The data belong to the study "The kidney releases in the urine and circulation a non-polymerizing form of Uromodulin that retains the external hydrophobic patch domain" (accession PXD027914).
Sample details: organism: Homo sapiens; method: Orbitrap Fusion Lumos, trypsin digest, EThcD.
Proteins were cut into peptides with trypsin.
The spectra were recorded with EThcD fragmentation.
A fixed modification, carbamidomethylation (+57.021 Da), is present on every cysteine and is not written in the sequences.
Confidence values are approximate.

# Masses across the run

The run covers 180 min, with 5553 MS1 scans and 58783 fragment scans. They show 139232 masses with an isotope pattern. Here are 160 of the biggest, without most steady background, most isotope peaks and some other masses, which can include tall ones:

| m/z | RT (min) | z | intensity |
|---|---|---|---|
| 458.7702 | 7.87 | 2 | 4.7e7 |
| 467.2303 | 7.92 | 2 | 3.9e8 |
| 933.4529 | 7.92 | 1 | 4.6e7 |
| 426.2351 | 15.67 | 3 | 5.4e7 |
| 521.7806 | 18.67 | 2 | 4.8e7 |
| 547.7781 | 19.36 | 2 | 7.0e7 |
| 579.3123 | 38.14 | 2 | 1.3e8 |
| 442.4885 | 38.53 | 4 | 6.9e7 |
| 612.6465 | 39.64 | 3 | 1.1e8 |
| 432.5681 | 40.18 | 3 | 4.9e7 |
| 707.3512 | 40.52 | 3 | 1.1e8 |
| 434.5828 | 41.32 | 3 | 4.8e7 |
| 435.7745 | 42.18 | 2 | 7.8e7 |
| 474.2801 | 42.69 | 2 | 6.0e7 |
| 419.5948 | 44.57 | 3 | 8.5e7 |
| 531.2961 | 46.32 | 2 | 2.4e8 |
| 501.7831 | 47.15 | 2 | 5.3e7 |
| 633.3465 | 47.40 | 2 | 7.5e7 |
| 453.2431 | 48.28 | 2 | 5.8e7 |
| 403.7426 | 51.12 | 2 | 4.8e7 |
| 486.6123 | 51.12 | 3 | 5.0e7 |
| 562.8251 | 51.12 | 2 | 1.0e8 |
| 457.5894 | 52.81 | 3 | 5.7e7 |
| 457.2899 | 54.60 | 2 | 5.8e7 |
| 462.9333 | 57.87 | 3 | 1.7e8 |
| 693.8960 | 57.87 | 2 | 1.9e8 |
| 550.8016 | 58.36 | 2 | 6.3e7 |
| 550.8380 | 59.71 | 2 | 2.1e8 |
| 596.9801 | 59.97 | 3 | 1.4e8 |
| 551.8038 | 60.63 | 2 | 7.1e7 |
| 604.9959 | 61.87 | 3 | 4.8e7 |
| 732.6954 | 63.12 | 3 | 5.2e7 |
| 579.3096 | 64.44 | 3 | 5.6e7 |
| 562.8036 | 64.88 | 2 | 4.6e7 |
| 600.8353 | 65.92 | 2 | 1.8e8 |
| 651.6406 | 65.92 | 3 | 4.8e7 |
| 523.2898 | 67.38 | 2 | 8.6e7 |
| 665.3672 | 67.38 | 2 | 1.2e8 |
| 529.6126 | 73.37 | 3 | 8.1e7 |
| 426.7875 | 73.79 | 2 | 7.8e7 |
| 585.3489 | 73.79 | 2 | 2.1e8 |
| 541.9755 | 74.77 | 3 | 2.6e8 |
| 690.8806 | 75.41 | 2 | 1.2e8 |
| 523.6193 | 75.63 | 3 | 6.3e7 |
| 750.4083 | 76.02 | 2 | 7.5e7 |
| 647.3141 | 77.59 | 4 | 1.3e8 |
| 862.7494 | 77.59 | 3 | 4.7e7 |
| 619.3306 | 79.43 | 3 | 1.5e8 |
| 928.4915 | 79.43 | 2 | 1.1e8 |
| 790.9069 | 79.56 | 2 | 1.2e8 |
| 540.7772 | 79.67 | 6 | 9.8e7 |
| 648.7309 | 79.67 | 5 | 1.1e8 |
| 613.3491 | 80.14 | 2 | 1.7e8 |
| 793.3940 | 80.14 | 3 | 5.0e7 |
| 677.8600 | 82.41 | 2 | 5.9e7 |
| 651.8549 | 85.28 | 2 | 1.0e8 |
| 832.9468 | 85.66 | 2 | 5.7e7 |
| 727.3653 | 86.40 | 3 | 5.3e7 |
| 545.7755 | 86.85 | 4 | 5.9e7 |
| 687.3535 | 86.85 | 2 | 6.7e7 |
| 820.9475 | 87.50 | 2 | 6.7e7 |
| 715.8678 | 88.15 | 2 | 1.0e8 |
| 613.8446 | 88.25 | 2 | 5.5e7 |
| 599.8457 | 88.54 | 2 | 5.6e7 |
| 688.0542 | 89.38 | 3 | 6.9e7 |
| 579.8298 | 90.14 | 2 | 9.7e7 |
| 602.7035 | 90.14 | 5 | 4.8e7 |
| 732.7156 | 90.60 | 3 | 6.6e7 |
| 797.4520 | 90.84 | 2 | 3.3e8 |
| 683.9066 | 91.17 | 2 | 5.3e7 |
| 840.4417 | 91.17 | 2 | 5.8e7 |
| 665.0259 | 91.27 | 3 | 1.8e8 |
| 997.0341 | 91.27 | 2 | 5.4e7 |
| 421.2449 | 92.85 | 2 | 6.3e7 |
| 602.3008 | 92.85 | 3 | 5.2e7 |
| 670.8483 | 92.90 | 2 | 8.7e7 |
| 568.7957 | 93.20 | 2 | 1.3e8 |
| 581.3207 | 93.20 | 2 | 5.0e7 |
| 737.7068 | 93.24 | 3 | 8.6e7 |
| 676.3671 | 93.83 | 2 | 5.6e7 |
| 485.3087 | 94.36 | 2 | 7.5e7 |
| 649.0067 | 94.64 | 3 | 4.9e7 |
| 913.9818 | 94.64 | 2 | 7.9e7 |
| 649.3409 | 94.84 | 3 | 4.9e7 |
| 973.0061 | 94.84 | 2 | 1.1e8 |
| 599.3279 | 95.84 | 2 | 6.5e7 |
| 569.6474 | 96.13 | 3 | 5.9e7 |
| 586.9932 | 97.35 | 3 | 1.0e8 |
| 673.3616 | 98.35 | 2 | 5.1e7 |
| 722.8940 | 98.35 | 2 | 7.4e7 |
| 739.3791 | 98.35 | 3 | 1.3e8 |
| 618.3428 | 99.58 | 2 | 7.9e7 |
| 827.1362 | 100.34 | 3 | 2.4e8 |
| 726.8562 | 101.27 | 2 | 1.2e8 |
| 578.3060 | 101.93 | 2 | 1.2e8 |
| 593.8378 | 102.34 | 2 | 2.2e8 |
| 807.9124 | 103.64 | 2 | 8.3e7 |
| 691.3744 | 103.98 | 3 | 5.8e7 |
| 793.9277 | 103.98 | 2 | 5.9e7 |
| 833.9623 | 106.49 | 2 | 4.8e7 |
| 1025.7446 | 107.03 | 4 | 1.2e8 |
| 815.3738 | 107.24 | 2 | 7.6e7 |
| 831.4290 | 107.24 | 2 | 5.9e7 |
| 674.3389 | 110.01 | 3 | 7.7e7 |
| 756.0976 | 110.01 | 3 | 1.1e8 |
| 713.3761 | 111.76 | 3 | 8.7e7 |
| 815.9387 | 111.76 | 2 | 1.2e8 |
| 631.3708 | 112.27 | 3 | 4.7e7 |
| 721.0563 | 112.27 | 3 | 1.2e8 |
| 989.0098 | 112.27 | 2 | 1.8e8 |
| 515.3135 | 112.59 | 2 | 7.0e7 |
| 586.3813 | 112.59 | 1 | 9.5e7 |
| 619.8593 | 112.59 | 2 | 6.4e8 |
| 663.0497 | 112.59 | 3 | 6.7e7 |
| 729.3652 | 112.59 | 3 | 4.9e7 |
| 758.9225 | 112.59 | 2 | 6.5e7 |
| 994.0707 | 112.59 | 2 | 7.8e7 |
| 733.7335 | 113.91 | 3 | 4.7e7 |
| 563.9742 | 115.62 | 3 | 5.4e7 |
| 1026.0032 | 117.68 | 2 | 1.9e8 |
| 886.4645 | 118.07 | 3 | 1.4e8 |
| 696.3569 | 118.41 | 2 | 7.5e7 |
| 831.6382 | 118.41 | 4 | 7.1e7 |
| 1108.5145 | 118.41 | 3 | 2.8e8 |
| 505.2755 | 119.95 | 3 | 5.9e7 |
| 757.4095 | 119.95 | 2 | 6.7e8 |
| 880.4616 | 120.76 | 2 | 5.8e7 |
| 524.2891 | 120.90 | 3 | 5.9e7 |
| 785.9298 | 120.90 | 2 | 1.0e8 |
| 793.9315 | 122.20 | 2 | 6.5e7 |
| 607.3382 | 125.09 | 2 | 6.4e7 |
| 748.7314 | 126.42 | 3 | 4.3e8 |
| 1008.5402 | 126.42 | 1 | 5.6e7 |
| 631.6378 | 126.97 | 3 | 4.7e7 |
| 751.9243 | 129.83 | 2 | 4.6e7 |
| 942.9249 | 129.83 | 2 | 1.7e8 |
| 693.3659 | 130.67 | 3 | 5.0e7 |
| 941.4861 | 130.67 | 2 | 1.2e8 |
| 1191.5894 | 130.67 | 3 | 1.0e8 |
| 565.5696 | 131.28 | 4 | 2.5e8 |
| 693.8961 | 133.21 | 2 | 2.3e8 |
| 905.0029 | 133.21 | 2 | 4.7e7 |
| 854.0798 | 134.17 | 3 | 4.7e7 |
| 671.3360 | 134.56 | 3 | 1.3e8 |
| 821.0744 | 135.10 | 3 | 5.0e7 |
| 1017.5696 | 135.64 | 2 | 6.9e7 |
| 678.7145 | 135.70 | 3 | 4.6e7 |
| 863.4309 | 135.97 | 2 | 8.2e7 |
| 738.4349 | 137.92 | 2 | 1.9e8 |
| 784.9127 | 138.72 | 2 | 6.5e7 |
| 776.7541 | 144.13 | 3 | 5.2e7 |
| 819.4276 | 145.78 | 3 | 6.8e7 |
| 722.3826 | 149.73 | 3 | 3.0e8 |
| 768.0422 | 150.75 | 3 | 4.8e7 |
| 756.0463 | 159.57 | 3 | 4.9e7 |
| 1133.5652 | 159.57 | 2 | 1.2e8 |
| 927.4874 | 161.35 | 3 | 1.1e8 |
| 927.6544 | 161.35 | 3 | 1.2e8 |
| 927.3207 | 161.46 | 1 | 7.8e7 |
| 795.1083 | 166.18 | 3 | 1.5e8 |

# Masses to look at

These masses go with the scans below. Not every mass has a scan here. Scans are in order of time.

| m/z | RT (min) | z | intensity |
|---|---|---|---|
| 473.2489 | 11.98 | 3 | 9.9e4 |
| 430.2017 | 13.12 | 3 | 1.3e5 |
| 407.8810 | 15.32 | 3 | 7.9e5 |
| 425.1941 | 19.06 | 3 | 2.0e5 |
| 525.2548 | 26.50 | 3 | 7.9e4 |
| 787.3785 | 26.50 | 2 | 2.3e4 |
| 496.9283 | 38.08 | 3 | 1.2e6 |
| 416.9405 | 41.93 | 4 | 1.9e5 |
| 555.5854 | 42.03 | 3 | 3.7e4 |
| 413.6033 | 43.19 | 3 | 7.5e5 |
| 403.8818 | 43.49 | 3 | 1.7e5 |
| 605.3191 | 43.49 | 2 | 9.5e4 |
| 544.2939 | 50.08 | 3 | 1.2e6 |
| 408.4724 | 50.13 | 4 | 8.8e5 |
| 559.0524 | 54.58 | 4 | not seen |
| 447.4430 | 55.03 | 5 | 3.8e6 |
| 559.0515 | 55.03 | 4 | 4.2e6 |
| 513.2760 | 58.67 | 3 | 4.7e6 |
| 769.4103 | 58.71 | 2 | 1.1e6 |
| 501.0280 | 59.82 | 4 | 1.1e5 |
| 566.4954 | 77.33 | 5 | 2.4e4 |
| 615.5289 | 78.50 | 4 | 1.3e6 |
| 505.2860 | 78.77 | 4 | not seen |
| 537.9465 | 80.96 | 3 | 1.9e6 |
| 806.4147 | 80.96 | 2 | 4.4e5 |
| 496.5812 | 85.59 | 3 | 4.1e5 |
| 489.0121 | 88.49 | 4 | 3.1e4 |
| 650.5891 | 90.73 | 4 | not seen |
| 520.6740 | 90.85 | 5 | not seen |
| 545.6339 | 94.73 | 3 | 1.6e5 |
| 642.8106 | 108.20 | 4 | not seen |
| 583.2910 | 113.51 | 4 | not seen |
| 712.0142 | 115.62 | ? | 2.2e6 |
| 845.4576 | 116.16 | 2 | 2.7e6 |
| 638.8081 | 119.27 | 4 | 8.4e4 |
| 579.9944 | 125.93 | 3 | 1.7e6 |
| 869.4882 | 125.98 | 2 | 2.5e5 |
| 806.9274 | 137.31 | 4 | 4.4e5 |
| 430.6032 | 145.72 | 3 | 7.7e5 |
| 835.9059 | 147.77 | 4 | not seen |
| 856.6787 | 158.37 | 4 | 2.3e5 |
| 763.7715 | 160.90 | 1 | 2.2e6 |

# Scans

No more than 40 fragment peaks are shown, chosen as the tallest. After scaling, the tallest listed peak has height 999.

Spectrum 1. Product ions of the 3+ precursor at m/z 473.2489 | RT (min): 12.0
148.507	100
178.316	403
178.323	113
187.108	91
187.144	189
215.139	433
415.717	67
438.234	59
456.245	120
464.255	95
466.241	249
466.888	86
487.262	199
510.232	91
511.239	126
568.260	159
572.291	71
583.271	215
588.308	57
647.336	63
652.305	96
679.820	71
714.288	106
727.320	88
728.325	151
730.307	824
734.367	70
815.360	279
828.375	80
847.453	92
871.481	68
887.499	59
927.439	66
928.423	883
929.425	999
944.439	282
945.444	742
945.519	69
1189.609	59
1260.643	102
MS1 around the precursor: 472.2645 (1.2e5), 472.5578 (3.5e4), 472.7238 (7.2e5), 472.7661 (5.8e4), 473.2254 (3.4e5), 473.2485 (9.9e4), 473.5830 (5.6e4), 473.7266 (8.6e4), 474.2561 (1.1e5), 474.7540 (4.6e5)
Matched peaks:
466.241 b9 2+
487.262 y5
1260.643 c13
847.453 c8
572.291 z6
734.367 c7
871.481 z9
415.717 b8 2+
647.336 c6
1189.609 c12
887.499 y9
588.308 y6
ID: HHAQGVSLTPSGAR
Conf.: 0.99

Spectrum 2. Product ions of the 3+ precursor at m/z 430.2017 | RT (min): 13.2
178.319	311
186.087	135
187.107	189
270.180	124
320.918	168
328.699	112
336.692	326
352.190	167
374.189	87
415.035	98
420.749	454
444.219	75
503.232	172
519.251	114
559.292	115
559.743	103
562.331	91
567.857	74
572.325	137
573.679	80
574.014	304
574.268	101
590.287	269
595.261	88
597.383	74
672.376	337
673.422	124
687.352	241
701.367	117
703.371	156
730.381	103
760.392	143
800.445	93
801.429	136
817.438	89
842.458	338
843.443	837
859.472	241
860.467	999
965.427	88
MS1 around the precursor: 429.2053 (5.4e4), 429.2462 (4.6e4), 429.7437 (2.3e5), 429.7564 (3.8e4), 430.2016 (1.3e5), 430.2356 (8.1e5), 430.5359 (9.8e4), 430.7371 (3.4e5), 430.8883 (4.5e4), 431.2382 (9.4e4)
Matched peaks:
187.107 y2-NH3
559.743 y9 2+
595.261 y10 2+
965.427 c8
ID: VAECGHFFHGK
Conf.: 0.90
Another precursor seems to contribute: VGLAENTR [z=2] - b3 270.180, y4 519.251, y5 590.287, y6 703.371, y7 760.392

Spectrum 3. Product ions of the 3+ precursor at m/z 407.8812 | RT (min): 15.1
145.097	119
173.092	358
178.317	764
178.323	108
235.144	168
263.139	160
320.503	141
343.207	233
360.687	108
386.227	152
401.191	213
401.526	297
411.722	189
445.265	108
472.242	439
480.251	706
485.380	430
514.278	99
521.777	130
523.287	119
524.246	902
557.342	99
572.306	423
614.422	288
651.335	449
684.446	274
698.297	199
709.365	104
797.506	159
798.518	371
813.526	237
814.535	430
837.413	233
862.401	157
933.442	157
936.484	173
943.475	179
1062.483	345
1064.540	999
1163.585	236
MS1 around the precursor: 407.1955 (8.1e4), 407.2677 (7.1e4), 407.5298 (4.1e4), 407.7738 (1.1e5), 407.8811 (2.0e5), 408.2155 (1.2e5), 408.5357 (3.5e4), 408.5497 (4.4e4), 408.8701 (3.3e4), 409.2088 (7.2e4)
Matched peaks:
1064.540 c8
480.251 y7 2+
651.335 c5
472.242 z7 2+
572.306 z4
837.413 c6
411.722 y6 2+
943.475 z7
936.484 c7
235.144 a2
263.139 b2
386.227 z3
320.503 y7 3+
521.777 z8 2+
709.365 z5
514.278 c4
ID: YVHPHWVQR
Conf.: 0.99

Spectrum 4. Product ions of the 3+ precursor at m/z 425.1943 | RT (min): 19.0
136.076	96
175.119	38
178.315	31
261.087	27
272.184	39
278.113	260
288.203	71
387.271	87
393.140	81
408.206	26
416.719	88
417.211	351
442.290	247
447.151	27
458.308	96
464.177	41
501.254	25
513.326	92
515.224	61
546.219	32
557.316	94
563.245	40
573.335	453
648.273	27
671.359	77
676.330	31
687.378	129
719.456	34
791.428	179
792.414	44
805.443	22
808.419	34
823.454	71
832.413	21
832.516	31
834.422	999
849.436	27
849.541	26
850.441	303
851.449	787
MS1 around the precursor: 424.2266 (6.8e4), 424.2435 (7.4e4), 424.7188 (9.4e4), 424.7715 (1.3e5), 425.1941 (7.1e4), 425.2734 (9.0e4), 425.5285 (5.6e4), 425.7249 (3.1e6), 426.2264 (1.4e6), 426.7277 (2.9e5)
Matched peaks:
515.224 y9 2+
563.245 y10-NH3 2+
175.119 y1
ID: MIAAMHEDEAR
Conf.: 0.60
Another precursor seems to contribute: YNDAVIR [z=2] - b2 278.113, y2 288.203, y3 387.271, b3 393.140, y4 458.308, b4 464.177, y5 573.335, b6 676.330, y6 687.378

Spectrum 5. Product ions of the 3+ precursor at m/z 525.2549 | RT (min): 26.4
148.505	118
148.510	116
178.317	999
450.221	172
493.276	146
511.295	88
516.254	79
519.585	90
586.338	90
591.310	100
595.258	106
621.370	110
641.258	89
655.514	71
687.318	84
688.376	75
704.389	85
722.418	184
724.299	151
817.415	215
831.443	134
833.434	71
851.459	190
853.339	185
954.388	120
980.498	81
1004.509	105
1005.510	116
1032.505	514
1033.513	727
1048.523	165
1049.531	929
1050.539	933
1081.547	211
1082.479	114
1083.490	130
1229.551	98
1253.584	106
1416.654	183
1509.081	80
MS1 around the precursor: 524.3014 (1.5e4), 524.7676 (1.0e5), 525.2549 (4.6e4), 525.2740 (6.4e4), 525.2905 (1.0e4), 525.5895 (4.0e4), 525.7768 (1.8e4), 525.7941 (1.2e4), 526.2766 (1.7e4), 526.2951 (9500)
Matched peaks:
817.415 b7-NH3
1081.547 c9
851.459 c7
853.339 z7
722.418 c6
1416.654 c12
724.299 z6
493.276 c4
1083.490 z9+H
954.388 z8
1082.479 z9
621.370 c5
595.258 z5
1253.584 c11
1229.551 z10
586.338 b5-H2O
687.318 y11 2+
980.498 c8
ID: VTQFKTEETDGYR
Conf.: 0.99

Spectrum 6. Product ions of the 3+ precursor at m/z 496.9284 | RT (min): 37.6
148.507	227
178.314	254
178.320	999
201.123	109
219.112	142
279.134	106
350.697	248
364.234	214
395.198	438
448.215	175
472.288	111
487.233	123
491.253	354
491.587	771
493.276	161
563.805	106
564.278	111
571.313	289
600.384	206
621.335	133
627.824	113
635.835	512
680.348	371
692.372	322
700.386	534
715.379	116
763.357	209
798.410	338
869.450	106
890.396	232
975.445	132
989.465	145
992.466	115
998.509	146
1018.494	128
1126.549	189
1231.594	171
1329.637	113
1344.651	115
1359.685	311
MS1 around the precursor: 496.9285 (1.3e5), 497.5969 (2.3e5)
Matched peaks:
700.386 y6
395.198 b7 2+
680.348 c12 2+
491.253 prec-NH3 3+
798.410 z7
692.372 c6
1359.685 c12
350.697 y6 2+
364.234 c3
1126.549 z10
493.276 c4
998.509 z9+H
219.112 internal AF
621.335 c5
1018.494 c9
1344.651 z12
472.288 z4
869.450 z8
ID: KAFEQANPDVEIK
Conf.: 0.99

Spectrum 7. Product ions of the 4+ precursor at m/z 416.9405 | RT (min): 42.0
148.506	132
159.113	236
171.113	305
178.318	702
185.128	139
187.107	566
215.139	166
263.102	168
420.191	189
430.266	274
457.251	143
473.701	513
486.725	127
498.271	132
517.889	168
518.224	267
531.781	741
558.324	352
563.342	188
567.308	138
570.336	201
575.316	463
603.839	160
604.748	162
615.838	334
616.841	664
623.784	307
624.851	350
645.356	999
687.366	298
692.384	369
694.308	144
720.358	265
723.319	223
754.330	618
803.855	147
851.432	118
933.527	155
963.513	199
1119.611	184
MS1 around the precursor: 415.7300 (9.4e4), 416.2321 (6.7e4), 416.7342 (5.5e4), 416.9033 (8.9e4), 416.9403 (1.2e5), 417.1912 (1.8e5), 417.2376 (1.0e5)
Matched peaks:
754.330 c11 2+
473.701 c7 2+
623.784 z9 2+
518.224 y11 3+ isotope
720.358 z5
420.191 c3
517.889 y11 3+
604.748 c9 2+
694.308 c5
457.251 y3-NH3
486.725 z7 2+
ID: ICEHHDHFDLWR
Conf.: 0.99

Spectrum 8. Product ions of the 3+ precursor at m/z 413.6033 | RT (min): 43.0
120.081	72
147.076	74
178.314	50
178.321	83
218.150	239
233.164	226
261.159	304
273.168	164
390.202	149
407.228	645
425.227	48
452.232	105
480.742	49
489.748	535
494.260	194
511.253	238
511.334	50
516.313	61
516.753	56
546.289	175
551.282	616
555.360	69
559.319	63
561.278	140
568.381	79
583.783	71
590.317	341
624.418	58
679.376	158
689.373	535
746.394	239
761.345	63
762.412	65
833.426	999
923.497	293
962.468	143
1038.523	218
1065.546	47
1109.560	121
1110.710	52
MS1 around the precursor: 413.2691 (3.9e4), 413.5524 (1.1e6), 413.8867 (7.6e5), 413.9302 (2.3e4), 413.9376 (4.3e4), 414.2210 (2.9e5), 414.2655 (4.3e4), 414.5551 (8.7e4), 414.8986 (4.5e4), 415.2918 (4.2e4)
Matched peaks:
120.081 b2-NH3 2+
555.360 c10 2+
516.313 y4
624.418 b6
511.334 b5
ID: RVVGVLVIQQK
Conf.: 0.90

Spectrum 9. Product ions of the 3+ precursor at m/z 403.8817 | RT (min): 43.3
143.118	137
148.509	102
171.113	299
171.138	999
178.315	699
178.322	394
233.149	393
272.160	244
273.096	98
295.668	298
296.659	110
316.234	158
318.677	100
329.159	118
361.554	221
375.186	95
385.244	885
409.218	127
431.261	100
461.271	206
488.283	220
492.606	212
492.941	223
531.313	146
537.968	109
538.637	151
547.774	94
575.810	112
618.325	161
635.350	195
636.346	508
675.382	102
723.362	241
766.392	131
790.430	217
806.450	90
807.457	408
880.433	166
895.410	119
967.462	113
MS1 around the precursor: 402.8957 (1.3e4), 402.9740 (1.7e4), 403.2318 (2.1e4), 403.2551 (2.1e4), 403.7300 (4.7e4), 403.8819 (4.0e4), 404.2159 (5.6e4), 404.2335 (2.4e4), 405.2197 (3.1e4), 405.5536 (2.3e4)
Matched peaks:
723.362 z6
488.283 c5
461.271 y4
635.350 c6
880.433 c8
618.325 b6
316.234 c3
766.392 c7
895.410 z8
967.462 c9
296.659 y5 2+
431.261 c4
375.186 b7 2+
547.774 z10 2+
ID: VKADGFMNSLK
Conf.: 0.99

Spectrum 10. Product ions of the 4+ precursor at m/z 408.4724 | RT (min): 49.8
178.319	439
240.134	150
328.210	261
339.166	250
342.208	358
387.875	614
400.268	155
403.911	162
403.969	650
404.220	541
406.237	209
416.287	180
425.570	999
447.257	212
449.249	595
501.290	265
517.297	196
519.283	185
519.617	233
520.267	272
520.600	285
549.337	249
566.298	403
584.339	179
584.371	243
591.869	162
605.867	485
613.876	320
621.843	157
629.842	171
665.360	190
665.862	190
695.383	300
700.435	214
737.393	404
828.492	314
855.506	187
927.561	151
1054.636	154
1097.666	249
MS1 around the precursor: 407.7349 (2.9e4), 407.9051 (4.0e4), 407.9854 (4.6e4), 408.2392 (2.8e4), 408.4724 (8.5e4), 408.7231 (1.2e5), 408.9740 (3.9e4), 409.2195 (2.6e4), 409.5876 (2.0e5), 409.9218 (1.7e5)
Matched peaks:
425.570 y12 3+
403.969 prec-H2O 4+
387.875 y11 3+
449.249 y13 3+
404.220 prec-H2O 4+ isotope
737.393 c15 2+
566.298 c11 2+
695.383 c7
501.290 z5
339.166 b4-H2O
665.360 z13 2+
665.862 z13 2+ isotope
629.842 z12 2+
ID: EGVALAHDALHTGLAR
Conf.: 0.90

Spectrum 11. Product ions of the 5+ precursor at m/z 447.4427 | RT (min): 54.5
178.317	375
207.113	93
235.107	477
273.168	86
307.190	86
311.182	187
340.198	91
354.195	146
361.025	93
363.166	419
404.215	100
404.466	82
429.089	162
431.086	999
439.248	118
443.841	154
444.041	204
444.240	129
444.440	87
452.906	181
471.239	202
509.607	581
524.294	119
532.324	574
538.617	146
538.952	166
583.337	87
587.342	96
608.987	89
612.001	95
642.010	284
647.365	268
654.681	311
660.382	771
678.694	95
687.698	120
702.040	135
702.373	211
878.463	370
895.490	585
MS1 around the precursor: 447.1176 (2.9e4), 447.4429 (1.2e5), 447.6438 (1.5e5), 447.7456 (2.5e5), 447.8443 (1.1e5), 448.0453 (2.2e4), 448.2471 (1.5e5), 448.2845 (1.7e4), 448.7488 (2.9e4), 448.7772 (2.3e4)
Matched peaks:
509.607 y15 3+
654.681 c19 3+
642.010 z19 3+
647.365 c13 2+
702.373 c21 3+ isotope
444.041 prec-NH3 5+
471.239 z9 2+
311.182 c3
452.906 y13 3+
538.952 y16 3+ isotope
443.841 prec-H2O 5+
354.195 b7 2+
538.617 y16 3+
702.040 c21 3+
444.240 prec-NH3 5+ isotope
687.698 z20 3+
524.294 c5
439.248 b9 2+
608.987 z18 3+
444.440 prec-NH3 5+ 2nd isotope
583.337 c12 2+
273.168 z3
ID: GVHVNLSGIGLTQHAPHPEAAK
Conf.: 0.98

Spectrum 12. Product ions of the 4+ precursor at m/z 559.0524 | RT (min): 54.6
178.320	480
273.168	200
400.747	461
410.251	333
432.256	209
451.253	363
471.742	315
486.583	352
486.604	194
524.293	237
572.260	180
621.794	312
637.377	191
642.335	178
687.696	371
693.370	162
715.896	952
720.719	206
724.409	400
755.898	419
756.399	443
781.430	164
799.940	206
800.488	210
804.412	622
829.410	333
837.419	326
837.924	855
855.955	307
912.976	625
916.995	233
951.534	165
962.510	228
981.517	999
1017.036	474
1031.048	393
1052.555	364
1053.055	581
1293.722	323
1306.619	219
The same neutral mass as scan 11, at another charge and at about the same time. Shared peaks include that scan's c5, z3 and z20 3+.
Matched peaks:
981.517 c19 2+
715.896 c14 2+
912.976 z18 2+
804.412 z8
1053.055 c21 2+ isotope
1017.036 c20 2+
756.399 z15 2+ isotope
755.898 z15 2+
724.409 c7
1031.048 z20 2+
687.696 z20 3+
1052.555 c21 2+
410.251 c4
1293.722 c13
855.955 z17 2+
524.293 c5
916.995 c18 2+
962.510 z19 2+
720.719 z21 3+
799.940 c16 2+
273.168 z3
637.377 c6
642.335 z12 2+
951.534 c10
781.430 c8
ID: GVHVNLSGIGLTQHAPHPEAAK
Conf.: 0.99

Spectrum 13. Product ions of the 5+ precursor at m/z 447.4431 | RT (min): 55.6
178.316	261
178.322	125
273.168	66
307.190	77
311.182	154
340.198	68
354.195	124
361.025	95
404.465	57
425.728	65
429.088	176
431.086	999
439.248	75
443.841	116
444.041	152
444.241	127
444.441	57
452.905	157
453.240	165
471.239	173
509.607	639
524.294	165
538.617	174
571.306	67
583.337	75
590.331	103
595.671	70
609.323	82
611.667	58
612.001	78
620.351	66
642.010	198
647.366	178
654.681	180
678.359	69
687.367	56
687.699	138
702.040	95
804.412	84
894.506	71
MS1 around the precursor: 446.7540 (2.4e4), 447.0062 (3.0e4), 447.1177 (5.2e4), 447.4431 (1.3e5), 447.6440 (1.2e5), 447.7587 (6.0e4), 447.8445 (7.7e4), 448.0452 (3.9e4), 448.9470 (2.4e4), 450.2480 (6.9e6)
The same neutral mass as scan 12, at another charge. Recurring here: that scan's c5, z3, z8 and z20 3+.
Matched peaks:
509.607 y15 3+
642.010 z19 3+
654.681 c19 3+
647.366 c13 2+
538.617 y16 3+
471.239 z9 2+
453.240 y13 3+ isotope
524.294 c5
452.905 y13 3+
311.182 c3
444.041 prec-NH3 5+
687.699 z20 3+
444.241 prec-NH3 5+ isotope
354.195 b7 2+
443.841 prec-H2O 5+
702.040 c21 3+
804.412 z8
612.001 c18 3+ isotope
439.248 b9 2+
583.337 c12 2+
678.359 c20 3+
620.351 b6
273.168 z3
611.667 c18 3+
444.441 prec-NH3 5+ 2nd isotope
ID: GVHVNLSGIGLTQHAPHPEAAK
Conf.: 0.99

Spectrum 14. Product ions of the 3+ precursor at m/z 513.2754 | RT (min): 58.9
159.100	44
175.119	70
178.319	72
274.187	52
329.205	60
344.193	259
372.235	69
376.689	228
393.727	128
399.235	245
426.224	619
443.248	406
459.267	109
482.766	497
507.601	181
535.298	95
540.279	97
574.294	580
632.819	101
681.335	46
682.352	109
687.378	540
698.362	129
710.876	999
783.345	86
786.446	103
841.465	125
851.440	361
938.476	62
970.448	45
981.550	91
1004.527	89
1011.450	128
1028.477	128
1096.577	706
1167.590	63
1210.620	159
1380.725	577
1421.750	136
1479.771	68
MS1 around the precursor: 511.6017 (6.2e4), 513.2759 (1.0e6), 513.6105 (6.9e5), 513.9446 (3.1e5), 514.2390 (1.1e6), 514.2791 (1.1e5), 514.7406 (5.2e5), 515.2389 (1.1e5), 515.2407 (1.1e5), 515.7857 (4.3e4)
Matched peaks:
710.876 z12 2+
1096.577 c9
426.224 b7 2+
574.294 y5
1380.725 c12
687.378 y6
482.766 b8 2+
443.248 z4
851.440 b7
344.193 y6 2+
376.689 b6 2+
507.601 prec-NH3 3+
1210.620 c10
1421.750 z12+H
698.362 c5
393.727 y7 2+
841.465 z8
459.267 y4
682.352 b12 2+
786.446 y7
632.819 b11 2+
540.279 b9 2+
535.298 c4
981.550 c8
1004.527 z9
175.119 y1
372.235 c3
1167.590 z10
329.205 z3
274.187 y2
681.335 b5
159.100 z1
ID: TRPYYAVIDNAVR
Conf.: 0.99

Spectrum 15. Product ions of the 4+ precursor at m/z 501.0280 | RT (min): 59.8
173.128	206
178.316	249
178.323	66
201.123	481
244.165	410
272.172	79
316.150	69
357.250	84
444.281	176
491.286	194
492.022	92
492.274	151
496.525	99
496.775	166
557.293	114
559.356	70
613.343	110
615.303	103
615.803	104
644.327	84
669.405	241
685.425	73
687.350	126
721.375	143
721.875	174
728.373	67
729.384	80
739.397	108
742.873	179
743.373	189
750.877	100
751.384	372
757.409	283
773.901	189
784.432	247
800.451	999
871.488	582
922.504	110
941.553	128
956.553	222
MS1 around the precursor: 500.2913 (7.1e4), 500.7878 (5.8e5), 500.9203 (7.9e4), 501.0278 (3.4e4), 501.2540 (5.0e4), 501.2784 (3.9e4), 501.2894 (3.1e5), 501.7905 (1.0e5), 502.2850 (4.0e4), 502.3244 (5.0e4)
Matched peaks:
773.901 c15 2+
721.875 b14 2+
496.775 prec-NH3 4+
922.504 c18 2+
496.525 prec-H2O 4+
272.172 z5 2+
559.356 y5
ID: VDHSSPPRPPLSTASLIAR
Conf.: 0.60
Another precursor seems to contribute: SIDQISLPK [z=2] - b2 201.123, y2 244.165, b3 316.150, y3 357.250, y4 444.281, b5 557.293, b6 644.327, y6 685.425, b7 757.409, y7 800.451

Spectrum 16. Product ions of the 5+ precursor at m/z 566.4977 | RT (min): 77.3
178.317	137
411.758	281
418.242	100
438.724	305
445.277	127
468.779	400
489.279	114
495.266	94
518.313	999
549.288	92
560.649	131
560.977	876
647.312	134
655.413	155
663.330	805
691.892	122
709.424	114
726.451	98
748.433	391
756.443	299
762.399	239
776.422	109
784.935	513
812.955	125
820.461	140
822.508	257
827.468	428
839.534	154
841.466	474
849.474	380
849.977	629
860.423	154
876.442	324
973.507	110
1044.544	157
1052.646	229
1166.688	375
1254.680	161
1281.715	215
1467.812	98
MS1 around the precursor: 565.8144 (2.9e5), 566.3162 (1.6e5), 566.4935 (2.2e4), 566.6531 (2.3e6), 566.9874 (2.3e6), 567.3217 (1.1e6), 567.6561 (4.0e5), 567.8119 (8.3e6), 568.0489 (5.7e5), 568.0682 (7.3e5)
Matched peaks: no ion series assigned
ID: not identified
Some peaks fit a peptide that may have been co-isolated: GELKIPAINVNDSVTK [z=3] - y5 549.288, y6 663.330, b7 709.424, y7 762.399, b8 822.508, y8 876.442

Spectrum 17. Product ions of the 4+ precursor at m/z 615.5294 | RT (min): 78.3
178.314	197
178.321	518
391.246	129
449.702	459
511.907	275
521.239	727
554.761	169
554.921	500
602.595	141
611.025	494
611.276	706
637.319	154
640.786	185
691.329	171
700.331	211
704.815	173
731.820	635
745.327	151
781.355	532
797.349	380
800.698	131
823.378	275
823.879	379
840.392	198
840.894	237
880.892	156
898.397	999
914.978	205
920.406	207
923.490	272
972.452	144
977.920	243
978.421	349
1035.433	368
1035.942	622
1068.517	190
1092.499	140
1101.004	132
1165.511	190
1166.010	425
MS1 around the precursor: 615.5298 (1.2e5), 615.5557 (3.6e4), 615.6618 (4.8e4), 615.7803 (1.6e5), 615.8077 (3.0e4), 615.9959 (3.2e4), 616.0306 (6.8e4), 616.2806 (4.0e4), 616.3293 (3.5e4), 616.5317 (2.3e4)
Matched peaks:
898.397 y7
521.239 b14 3+
611.276 prec-NH3 4+
731.820 b13 2+
1035.942 c18 2+ isotope
781.355 b14 2+
554.921 b15 3+
611.025 prec-H2O 4+
449.702 y7 2+
1166.010 c20 2+ isotope
797.349 y6
823.879 z14 2+ isotope
1035.433 c18 2+
978.421 c17 2+ isotope
823.378 z14 2+
977.920 c17 2+
840.894 c15 2+ isotope
700.331 c6
920.406 c16 2+
840.392 c15 2+
1165.511 c20 2+
640.786 c11 2+
704.815 c12 2+
554.761 c9 2+
880.892 z15 2+
637.319 y5
745.327 z13 2+
1092.499 z18 2+
391.246 z3
ID: GSDLYFDRHDGQAVTCDDFIK
Conf.: 0.99

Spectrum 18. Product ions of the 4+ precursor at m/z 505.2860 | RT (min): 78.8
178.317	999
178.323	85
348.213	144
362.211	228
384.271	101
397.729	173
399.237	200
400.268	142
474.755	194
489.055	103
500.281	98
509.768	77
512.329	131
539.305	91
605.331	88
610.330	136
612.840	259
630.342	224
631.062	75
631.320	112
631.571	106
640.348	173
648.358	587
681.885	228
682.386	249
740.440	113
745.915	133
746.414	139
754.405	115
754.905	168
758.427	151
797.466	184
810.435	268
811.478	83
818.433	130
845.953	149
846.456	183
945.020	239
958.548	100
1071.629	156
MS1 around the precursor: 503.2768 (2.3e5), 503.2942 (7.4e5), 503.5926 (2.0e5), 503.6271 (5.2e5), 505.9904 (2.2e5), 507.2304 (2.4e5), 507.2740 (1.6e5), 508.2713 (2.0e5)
Matched peaks:
648.358 y12 2+
810.435 c14 2+
612.840 y11 2+
682.386 c12 2+ isotope
945.020 c17 2+
681.885 c12 2+
362.211 b6 2+
474.755 z9 2+
846.456 c15 2+ isotope
640.348 z12 2+
397.729 b7 2+
754.905 z14 2+ isotope
1071.629 c9
845.953 c15 2+
400.268 z4
746.414 c13 2+ isotope
610.330 b5
745.915 c13 2+
512.329 c4
818.433 z15 2+
754.405 z14 2+
740.440 c6
384.271 c3
958.548 c8
539.305 y10 2+
811.478 c7
ID: IRPQDIAFLHPGQEAVVK
Conf.: 0.99

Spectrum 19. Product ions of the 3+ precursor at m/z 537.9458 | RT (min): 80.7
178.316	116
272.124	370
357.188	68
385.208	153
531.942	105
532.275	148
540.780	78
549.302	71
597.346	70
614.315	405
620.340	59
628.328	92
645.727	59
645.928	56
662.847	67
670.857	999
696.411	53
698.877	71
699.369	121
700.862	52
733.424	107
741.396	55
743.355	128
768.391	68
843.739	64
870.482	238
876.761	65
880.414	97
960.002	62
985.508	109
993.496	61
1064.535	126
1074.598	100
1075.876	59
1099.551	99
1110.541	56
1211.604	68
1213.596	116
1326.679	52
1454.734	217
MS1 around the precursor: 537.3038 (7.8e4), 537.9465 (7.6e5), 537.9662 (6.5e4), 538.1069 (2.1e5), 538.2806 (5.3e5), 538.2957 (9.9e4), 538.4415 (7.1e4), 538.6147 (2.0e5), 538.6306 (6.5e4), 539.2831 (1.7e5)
Matched peaks:
670.857 y11 2+
614.315 y10 2+
272.124 b3
870.482 c8
1454.734 c13
385.208 b4
532.275 b5
743.355 z6
1064.535 z9
1213.596 c11
985.508 c9
733.424 c7
531.942 prec-H2O 3+
1099.551 c10
880.414 z7
628.328 z5
540.780 y9 2+
549.302 c5
1211.604 z10
662.847 z11 2+
993.496 z8
620.340 c6
1326.679 c12
ID: DGVLFALHDNNLQR
Conf.: 0.99

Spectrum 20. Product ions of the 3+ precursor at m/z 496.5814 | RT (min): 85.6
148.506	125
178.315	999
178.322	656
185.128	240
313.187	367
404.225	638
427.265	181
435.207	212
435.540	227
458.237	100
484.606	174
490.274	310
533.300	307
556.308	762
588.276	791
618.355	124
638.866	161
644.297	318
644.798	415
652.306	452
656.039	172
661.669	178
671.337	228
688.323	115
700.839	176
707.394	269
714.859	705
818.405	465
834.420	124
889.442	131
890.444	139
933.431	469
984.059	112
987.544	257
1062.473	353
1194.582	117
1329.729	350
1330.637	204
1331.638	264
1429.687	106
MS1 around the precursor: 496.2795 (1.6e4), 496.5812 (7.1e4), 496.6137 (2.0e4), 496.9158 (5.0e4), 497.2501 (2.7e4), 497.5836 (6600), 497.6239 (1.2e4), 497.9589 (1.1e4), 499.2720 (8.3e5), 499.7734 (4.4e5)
Matched peaks:
588.276 y9 2+
556.308 c5
933.431 c8
818.405 c7
652.306 y10 2+
644.798 z10 2+ isotope
313.187 b3
1062.473 z8
644.297 z10 2+
1331.638 c11 isotope
185.128 b2
671.337 c6
435.540 y10 3+ isotope
435.207 y10 3+
1330.637 c11
427.265 c4
834.420 y6
ID: LAQPEDFDFLHR
Conf.: 0.99

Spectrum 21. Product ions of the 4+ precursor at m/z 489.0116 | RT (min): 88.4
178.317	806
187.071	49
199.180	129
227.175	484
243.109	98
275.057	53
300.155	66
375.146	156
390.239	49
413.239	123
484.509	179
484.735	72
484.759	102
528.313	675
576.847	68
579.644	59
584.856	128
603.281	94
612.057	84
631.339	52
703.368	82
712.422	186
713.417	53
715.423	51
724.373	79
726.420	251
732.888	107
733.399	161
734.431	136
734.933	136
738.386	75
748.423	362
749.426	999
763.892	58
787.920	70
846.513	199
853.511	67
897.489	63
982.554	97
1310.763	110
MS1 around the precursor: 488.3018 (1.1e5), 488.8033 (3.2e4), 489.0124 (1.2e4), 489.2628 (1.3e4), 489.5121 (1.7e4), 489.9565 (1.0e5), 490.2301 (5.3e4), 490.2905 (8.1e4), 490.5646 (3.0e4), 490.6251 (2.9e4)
Matched peaks:
484.509 prec-H2O 4+
484.759 prec-NH3 4+
738.386 z13 2+
787.920 z14 2+
897.489 c8
763.892 c13 2+
ID: QPHVAFVTYVTEHLSPK
Conf.: 0.90

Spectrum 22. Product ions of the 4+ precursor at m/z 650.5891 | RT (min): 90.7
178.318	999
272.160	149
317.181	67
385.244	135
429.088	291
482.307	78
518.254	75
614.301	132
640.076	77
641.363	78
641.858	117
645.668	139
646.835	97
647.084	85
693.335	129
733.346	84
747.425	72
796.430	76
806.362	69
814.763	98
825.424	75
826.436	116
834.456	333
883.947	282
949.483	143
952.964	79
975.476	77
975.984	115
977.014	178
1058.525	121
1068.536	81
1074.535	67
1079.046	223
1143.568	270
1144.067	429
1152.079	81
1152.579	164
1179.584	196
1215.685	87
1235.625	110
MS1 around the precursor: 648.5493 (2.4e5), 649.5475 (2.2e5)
Matched peaks:
1144.067 z21 2+
834.456 c8
883.947 z16 2+
1143.568 c21 2+
1079.046 c20 2+
1179.584 z22 2+
1152.579 y21 2+ isotope
272.160 internal ASL
949.483 c9
614.301 c11 2+
693.335 c13 2+
826.436 z15 2+
1235.625 c23 2+
1215.685 z11
1152.079 y21 2+
482.307 c5
747.425 c7
ID: KPAAPHQSDMFASLPHPVLDELAK
Conf.: 0.90

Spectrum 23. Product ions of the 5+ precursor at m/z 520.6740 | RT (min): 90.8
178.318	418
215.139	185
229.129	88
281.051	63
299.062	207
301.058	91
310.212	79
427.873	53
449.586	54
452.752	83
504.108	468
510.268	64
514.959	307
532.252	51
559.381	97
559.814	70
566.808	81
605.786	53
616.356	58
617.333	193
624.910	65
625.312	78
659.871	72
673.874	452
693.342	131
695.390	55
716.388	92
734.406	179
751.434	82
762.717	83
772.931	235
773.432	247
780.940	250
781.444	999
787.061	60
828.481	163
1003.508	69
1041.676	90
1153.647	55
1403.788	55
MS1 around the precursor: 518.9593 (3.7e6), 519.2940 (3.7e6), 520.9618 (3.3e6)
Matched peaks:
693.342 c13 2+
762.717 c21 3+
659.871 y12 2+
559.814 y10 2+
616.356 y11 2+
695.390 y13 2+
605.786 b11 2+
427.873 b12 3+
532.252 b10 2+
ID: KPAAPHQSDMFASLPHPVLDELAK
Conf.: 0.90

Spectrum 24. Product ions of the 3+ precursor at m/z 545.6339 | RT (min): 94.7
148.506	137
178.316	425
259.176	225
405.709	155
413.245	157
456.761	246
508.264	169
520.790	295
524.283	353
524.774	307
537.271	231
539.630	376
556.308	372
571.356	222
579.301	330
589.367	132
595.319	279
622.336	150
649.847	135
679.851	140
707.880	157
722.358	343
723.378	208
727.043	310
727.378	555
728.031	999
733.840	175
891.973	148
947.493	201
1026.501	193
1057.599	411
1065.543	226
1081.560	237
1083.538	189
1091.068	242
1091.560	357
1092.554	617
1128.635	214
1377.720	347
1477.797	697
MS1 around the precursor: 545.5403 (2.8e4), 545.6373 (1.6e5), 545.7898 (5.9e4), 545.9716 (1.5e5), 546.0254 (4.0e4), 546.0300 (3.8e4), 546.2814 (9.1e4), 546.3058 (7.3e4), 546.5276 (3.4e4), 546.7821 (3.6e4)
Matched peaks:
1477.797 c15
1057.599 c11
539.630 prec-H2O 3+
524.283 y4
1377.720 z14
579.301 z5
595.319 y5
1081.560 y11
1065.543 z11
259.176 c2
571.356 c5
1128.635 c12
723.378 y7
508.264 z4
405.709 y8 2+
ID: LQLAQSLASGAAYVSR
Conf.: 0.90

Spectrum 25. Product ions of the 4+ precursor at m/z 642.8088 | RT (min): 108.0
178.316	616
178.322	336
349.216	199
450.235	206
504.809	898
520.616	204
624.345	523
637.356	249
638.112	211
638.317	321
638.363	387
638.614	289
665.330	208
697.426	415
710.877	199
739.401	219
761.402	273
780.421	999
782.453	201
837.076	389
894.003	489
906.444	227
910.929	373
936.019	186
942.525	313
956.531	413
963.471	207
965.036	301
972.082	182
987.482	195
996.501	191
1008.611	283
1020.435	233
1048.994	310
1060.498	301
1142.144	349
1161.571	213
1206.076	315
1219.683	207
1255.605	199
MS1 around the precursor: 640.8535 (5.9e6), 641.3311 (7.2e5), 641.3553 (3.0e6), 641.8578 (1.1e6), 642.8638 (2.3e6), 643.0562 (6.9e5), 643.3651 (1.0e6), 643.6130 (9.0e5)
Matched peaks:
910.929 c16 2+
1206.076 c21 2+
1060.498 z18 2+
761.402 y13 2+
450.235 c4
710.877 y12 2+
ID: FGIDM[+15.9949]NTDHTLEEVGKQFDVTR
Conf.: 0.60

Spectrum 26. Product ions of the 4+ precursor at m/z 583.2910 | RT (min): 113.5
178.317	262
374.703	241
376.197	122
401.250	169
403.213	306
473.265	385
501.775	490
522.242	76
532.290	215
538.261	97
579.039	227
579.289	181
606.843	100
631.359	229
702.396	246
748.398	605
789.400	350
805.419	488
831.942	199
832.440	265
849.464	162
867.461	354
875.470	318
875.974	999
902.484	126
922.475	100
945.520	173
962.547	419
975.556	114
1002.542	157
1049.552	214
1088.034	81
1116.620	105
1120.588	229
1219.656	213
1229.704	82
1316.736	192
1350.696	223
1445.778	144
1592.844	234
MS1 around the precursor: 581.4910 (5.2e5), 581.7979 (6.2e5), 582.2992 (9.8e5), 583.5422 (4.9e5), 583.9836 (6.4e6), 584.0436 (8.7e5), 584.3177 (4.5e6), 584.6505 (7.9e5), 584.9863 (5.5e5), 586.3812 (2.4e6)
Matched peaks: no ion series assigned
ID: no peptide assigned
Some peaks fit a peptide that may have been co-isolated: AKPSMVAFIGPLSEFR [z=3] - y4 538.261, y6 748.398, y7 805.419, b8 832.440, b9 945.520, b10 1002.542

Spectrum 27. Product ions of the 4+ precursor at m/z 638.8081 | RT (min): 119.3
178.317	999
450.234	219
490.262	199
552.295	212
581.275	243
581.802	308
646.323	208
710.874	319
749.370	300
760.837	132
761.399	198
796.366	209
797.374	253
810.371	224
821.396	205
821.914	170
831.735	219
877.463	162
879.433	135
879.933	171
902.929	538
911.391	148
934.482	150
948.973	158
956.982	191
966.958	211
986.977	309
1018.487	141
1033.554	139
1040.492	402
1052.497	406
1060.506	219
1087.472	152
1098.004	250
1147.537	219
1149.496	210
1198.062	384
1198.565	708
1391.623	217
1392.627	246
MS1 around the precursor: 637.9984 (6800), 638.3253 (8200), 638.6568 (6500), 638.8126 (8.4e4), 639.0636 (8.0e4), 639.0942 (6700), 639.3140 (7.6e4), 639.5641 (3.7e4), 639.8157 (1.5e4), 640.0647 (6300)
Matched peaks:
1198.565 c21 2+ isotope
902.929 c16 2+
1052.497 z18 2+
1040.492 c18 2+
1198.062 c21 2+
710.874 y12 2+
986.977 z17 2+
581.802 z10 2+
749.370 z6
1098.004 c19 2+
1392.627 c12 isotope
581.275 c5
810.371 c14 2+
450.234 c4
1060.506 y18 2+
1147.537 c20 2+
1391.623 c12
966.958 c17 2+
1149.496 c10
796.366 c7
646.323 z11 2+
490.262 y4
761.399 y13 2+
879.933 z15 2+ isotope
821.914 z14 2+
877.463 z7
934.482 z8
911.391 c8
1033.554 z9
879.433 z15 2+
760.837 c13 2+
ID: FGIDMNTDHTLEEVGKQFDVTR
Conf.: 0.99

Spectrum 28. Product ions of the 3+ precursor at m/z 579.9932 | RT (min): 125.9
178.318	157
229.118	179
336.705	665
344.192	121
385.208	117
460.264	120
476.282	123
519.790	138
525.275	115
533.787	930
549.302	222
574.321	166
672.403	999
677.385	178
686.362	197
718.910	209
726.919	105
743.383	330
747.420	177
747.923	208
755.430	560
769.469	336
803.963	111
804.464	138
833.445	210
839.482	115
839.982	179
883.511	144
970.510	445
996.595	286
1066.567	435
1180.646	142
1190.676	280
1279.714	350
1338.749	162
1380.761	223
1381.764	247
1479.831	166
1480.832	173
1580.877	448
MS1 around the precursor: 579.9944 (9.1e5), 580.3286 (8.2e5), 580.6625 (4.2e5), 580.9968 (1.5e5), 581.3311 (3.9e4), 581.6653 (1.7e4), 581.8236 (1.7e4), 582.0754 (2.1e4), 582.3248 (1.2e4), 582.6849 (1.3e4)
Matched peaks:
672.403 y6
533.787 b10 2+
336.705 y6 2+
755.430 y14 2+
1580.877 c15
970.510 c9
1066.567 b10
1279.714 c12
769.469 z7
743.383 c7
996.595 z9
1190.676 z11
1381.764 c13 isotope
1380.761 c13
549.302 c5
718.910 z13 2+
747.923 z14 2+ isotope
686.362 c6
229.118 b2
677.385 y12 2+
747.420 z14 2+
1480.832 c14 isotope
574.321 prec-NH3 3+
1479.831 c14
1338.749 z12+H
883.511 z8
1180.646 c11
804.464 z15 2+ isotope
476.282 y4
460.264 z4
385.208 b4
525.275 b10-NH3 2+
803.963 z15 2+
726.919 y13 2+
ID: DLGVFHGLNLPVTVTR
Conf.: 0.99

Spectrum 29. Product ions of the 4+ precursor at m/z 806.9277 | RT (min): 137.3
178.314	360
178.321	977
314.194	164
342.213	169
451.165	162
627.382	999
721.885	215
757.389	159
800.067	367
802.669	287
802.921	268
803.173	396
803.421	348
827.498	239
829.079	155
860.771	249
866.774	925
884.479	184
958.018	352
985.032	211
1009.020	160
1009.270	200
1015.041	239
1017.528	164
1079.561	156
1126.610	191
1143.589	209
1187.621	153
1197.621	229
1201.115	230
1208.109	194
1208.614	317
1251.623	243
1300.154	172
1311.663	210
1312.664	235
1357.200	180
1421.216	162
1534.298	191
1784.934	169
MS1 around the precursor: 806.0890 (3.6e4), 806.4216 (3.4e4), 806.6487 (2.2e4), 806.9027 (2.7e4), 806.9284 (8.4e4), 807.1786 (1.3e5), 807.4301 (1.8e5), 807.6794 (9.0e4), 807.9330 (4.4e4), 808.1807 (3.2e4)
Matched peaks:
627.382 y5
866.774 b22 3+
803.173 prec-NH3 4+ 2nd isotope
800.067 b20 3+
958.018 c16 2+
803.421 prec-NH3 4+ 3rd isotope
1208.614 c20 2+ isotope
802.669 prec-NH3 4+
802.921 prec-NH3 4+ isotope
1251.623 c21 2+
827.498 y7
1015.041 c17 2+
1312.664 z11+H
1197.621 z10
721.885 c12 2+
1311.663 z11
1208.109 c20 2+
1534.298 c26 2+
884.479 c7
1784.934 z15+H
314.194 y5 2+
1017.528 b26 3+
1421.216 c24 2+
1079.561 c18 2+
829.079 b21 3+
ID: MKPYPIHCVSIVIPVYNEQESLPELLR
Conf.: 0.90

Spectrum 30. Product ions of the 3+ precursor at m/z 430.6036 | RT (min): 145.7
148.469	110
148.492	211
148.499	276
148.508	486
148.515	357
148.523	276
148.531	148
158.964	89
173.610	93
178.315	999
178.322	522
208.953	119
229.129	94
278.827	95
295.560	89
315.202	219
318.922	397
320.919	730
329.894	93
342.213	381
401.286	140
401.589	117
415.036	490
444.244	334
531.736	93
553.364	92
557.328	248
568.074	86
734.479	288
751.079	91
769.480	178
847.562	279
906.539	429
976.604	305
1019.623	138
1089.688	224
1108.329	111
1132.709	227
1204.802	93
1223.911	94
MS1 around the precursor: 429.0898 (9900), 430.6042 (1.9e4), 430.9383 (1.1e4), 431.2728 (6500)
Matched peaks:
906.539 c8
444.244 c4
976.604 z8
734.479 z6
847.562 z7
557.328 c5
1132.709 c10
1089.688 z9
315.202 c3
769.480 c7
401.286 y3
1019.623 c9
401.589 y10 3+
ID: SPLELLVHLLR
Conf.: 0.99

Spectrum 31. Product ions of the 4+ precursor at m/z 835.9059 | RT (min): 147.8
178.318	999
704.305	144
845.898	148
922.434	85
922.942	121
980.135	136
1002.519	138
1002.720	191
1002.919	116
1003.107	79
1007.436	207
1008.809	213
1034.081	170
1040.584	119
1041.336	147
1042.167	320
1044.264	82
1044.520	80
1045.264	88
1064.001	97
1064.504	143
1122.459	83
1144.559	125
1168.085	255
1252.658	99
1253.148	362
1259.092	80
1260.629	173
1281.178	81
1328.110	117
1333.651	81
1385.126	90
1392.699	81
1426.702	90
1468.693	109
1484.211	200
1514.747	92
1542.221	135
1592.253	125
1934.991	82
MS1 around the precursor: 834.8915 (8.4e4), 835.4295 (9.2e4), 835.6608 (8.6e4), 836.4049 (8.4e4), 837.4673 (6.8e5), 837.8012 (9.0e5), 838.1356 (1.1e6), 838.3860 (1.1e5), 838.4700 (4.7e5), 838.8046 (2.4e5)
Matched peaks:
1168.085 c22 2+
1007.436 z8
1484.211 c27 2+
845.898 z14 2+
704.305 z11 2+
1064.504 z18 2+ isotope
1592.253 c29 2+
1144.559 c11
922.942 y15 2+ isotope
1468.693 y26 2+
1064.001 z18 2+
1514.747 c15
1426.702 c26 2+
922.434 y15 2+
1122.459 z9
1934.991 c19
1333.651 c25 2+
ID: AFVSNASLSYSAIADHLLGREDSPFWDDTR
Conf.: 0.90

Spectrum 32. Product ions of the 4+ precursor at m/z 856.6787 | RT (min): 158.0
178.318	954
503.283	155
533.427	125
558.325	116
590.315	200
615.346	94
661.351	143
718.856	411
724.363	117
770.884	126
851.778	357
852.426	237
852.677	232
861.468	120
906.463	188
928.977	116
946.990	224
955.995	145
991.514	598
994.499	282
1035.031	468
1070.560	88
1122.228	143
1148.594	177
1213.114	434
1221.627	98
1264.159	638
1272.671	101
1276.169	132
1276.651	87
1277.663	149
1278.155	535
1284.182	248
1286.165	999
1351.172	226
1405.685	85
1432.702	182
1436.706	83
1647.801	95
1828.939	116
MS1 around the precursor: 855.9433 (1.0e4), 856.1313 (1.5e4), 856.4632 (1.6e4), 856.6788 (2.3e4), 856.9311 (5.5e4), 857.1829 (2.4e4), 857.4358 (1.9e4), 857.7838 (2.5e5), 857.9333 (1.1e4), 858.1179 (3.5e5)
Matched peaks:
718.856 y12 2+
852.426 prec-NH3 4+
852.677 prec-NH3 4+ isotope
724.363 z6
615.346 c5
1436.706 y12
ID: QQIIDSVYQGAGQLAVNAMPPTQWSYDTTIK
Conf.: 0.60

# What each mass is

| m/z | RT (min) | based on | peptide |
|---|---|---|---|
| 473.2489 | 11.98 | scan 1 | HHAQGVSLTPSGAR |
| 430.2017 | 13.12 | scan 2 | VAECGHFFHGK |
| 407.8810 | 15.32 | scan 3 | YVHPHWVQR |
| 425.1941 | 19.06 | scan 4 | MIAAMHEDEAR (uncertain) |
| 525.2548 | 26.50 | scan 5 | VTQFKTEETDGYR |
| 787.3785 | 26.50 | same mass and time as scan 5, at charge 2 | VTQFKTEETDGYR |
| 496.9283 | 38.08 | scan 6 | KAFEQANPDVEIK |
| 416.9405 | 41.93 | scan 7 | ICEHHDHFDLWR |
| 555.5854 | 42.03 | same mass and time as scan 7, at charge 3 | ICEHHDHFDLWR |
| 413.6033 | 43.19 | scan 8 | RVVGVLVIQQK |
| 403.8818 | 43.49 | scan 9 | VKADGFMNSLK |
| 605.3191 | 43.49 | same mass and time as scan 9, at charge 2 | VKADGFMNSLK |
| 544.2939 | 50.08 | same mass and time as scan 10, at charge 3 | EGVALAHDALHTGLAR |
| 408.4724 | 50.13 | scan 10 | EGVALAHDALHTGLAR |
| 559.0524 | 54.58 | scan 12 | GVHVNLSGIGLTQHAPHPEAAK |
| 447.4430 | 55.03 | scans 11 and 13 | GVHVNLSGIGLTQHAPHPEAAK |
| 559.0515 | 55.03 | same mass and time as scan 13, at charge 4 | GVHVNLSGIGLTQHAPHPEAAK |
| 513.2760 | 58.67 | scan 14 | TRPYYAVIDNAVR |
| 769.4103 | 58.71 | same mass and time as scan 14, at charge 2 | TRPYYAVIDNAVR |
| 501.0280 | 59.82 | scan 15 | VDHSSPPRPPLSTASLIAR (uncertain) |
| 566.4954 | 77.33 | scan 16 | unknown |
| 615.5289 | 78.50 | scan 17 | GSDLYFDRHDGQAVTCDDFIK |
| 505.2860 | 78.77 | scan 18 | IRPQDIAFLHPGQEAVVK |
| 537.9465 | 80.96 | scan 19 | DGVLFALHDNNLQR |
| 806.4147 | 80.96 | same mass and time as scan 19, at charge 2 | DGVLFALHDNNLQR |
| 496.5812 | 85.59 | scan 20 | LAQPEDFDFLHR |
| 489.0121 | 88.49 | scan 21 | QPHVAFVTYVTEHLSPK |
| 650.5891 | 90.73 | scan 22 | KPAAPHQSDMFASLPHPVLDELAK |
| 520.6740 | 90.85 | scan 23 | KPAAPHQSDMFASLPHPVLDELAK |
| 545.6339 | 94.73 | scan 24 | LQLAQSLASGAAYVSR |
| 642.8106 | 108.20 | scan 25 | FGIDM[+15.9949]NTDHTLEEVGKQFDVTR (uncertain) |
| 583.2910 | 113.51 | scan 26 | unknown |
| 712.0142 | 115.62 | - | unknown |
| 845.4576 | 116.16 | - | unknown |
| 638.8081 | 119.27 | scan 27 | FGIDMNTDHTLEEVGKQFDVTR |
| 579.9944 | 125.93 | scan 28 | DLGVFHGLNLPVTVTR |
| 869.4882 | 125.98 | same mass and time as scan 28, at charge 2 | DLGVFHGLNLPVTVTR |
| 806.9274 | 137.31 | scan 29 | MKPYPIHCVSIVIPVYNEQESLPELLR |
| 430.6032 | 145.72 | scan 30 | SPLELLVHLLR |
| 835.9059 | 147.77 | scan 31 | AFVSNASLSYSAIADHLLGREDSPFWDDTR |
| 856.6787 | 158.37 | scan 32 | QQIIDSVYQGAGQLAVNAMPPTQWSYDTTIK (uncertain) |
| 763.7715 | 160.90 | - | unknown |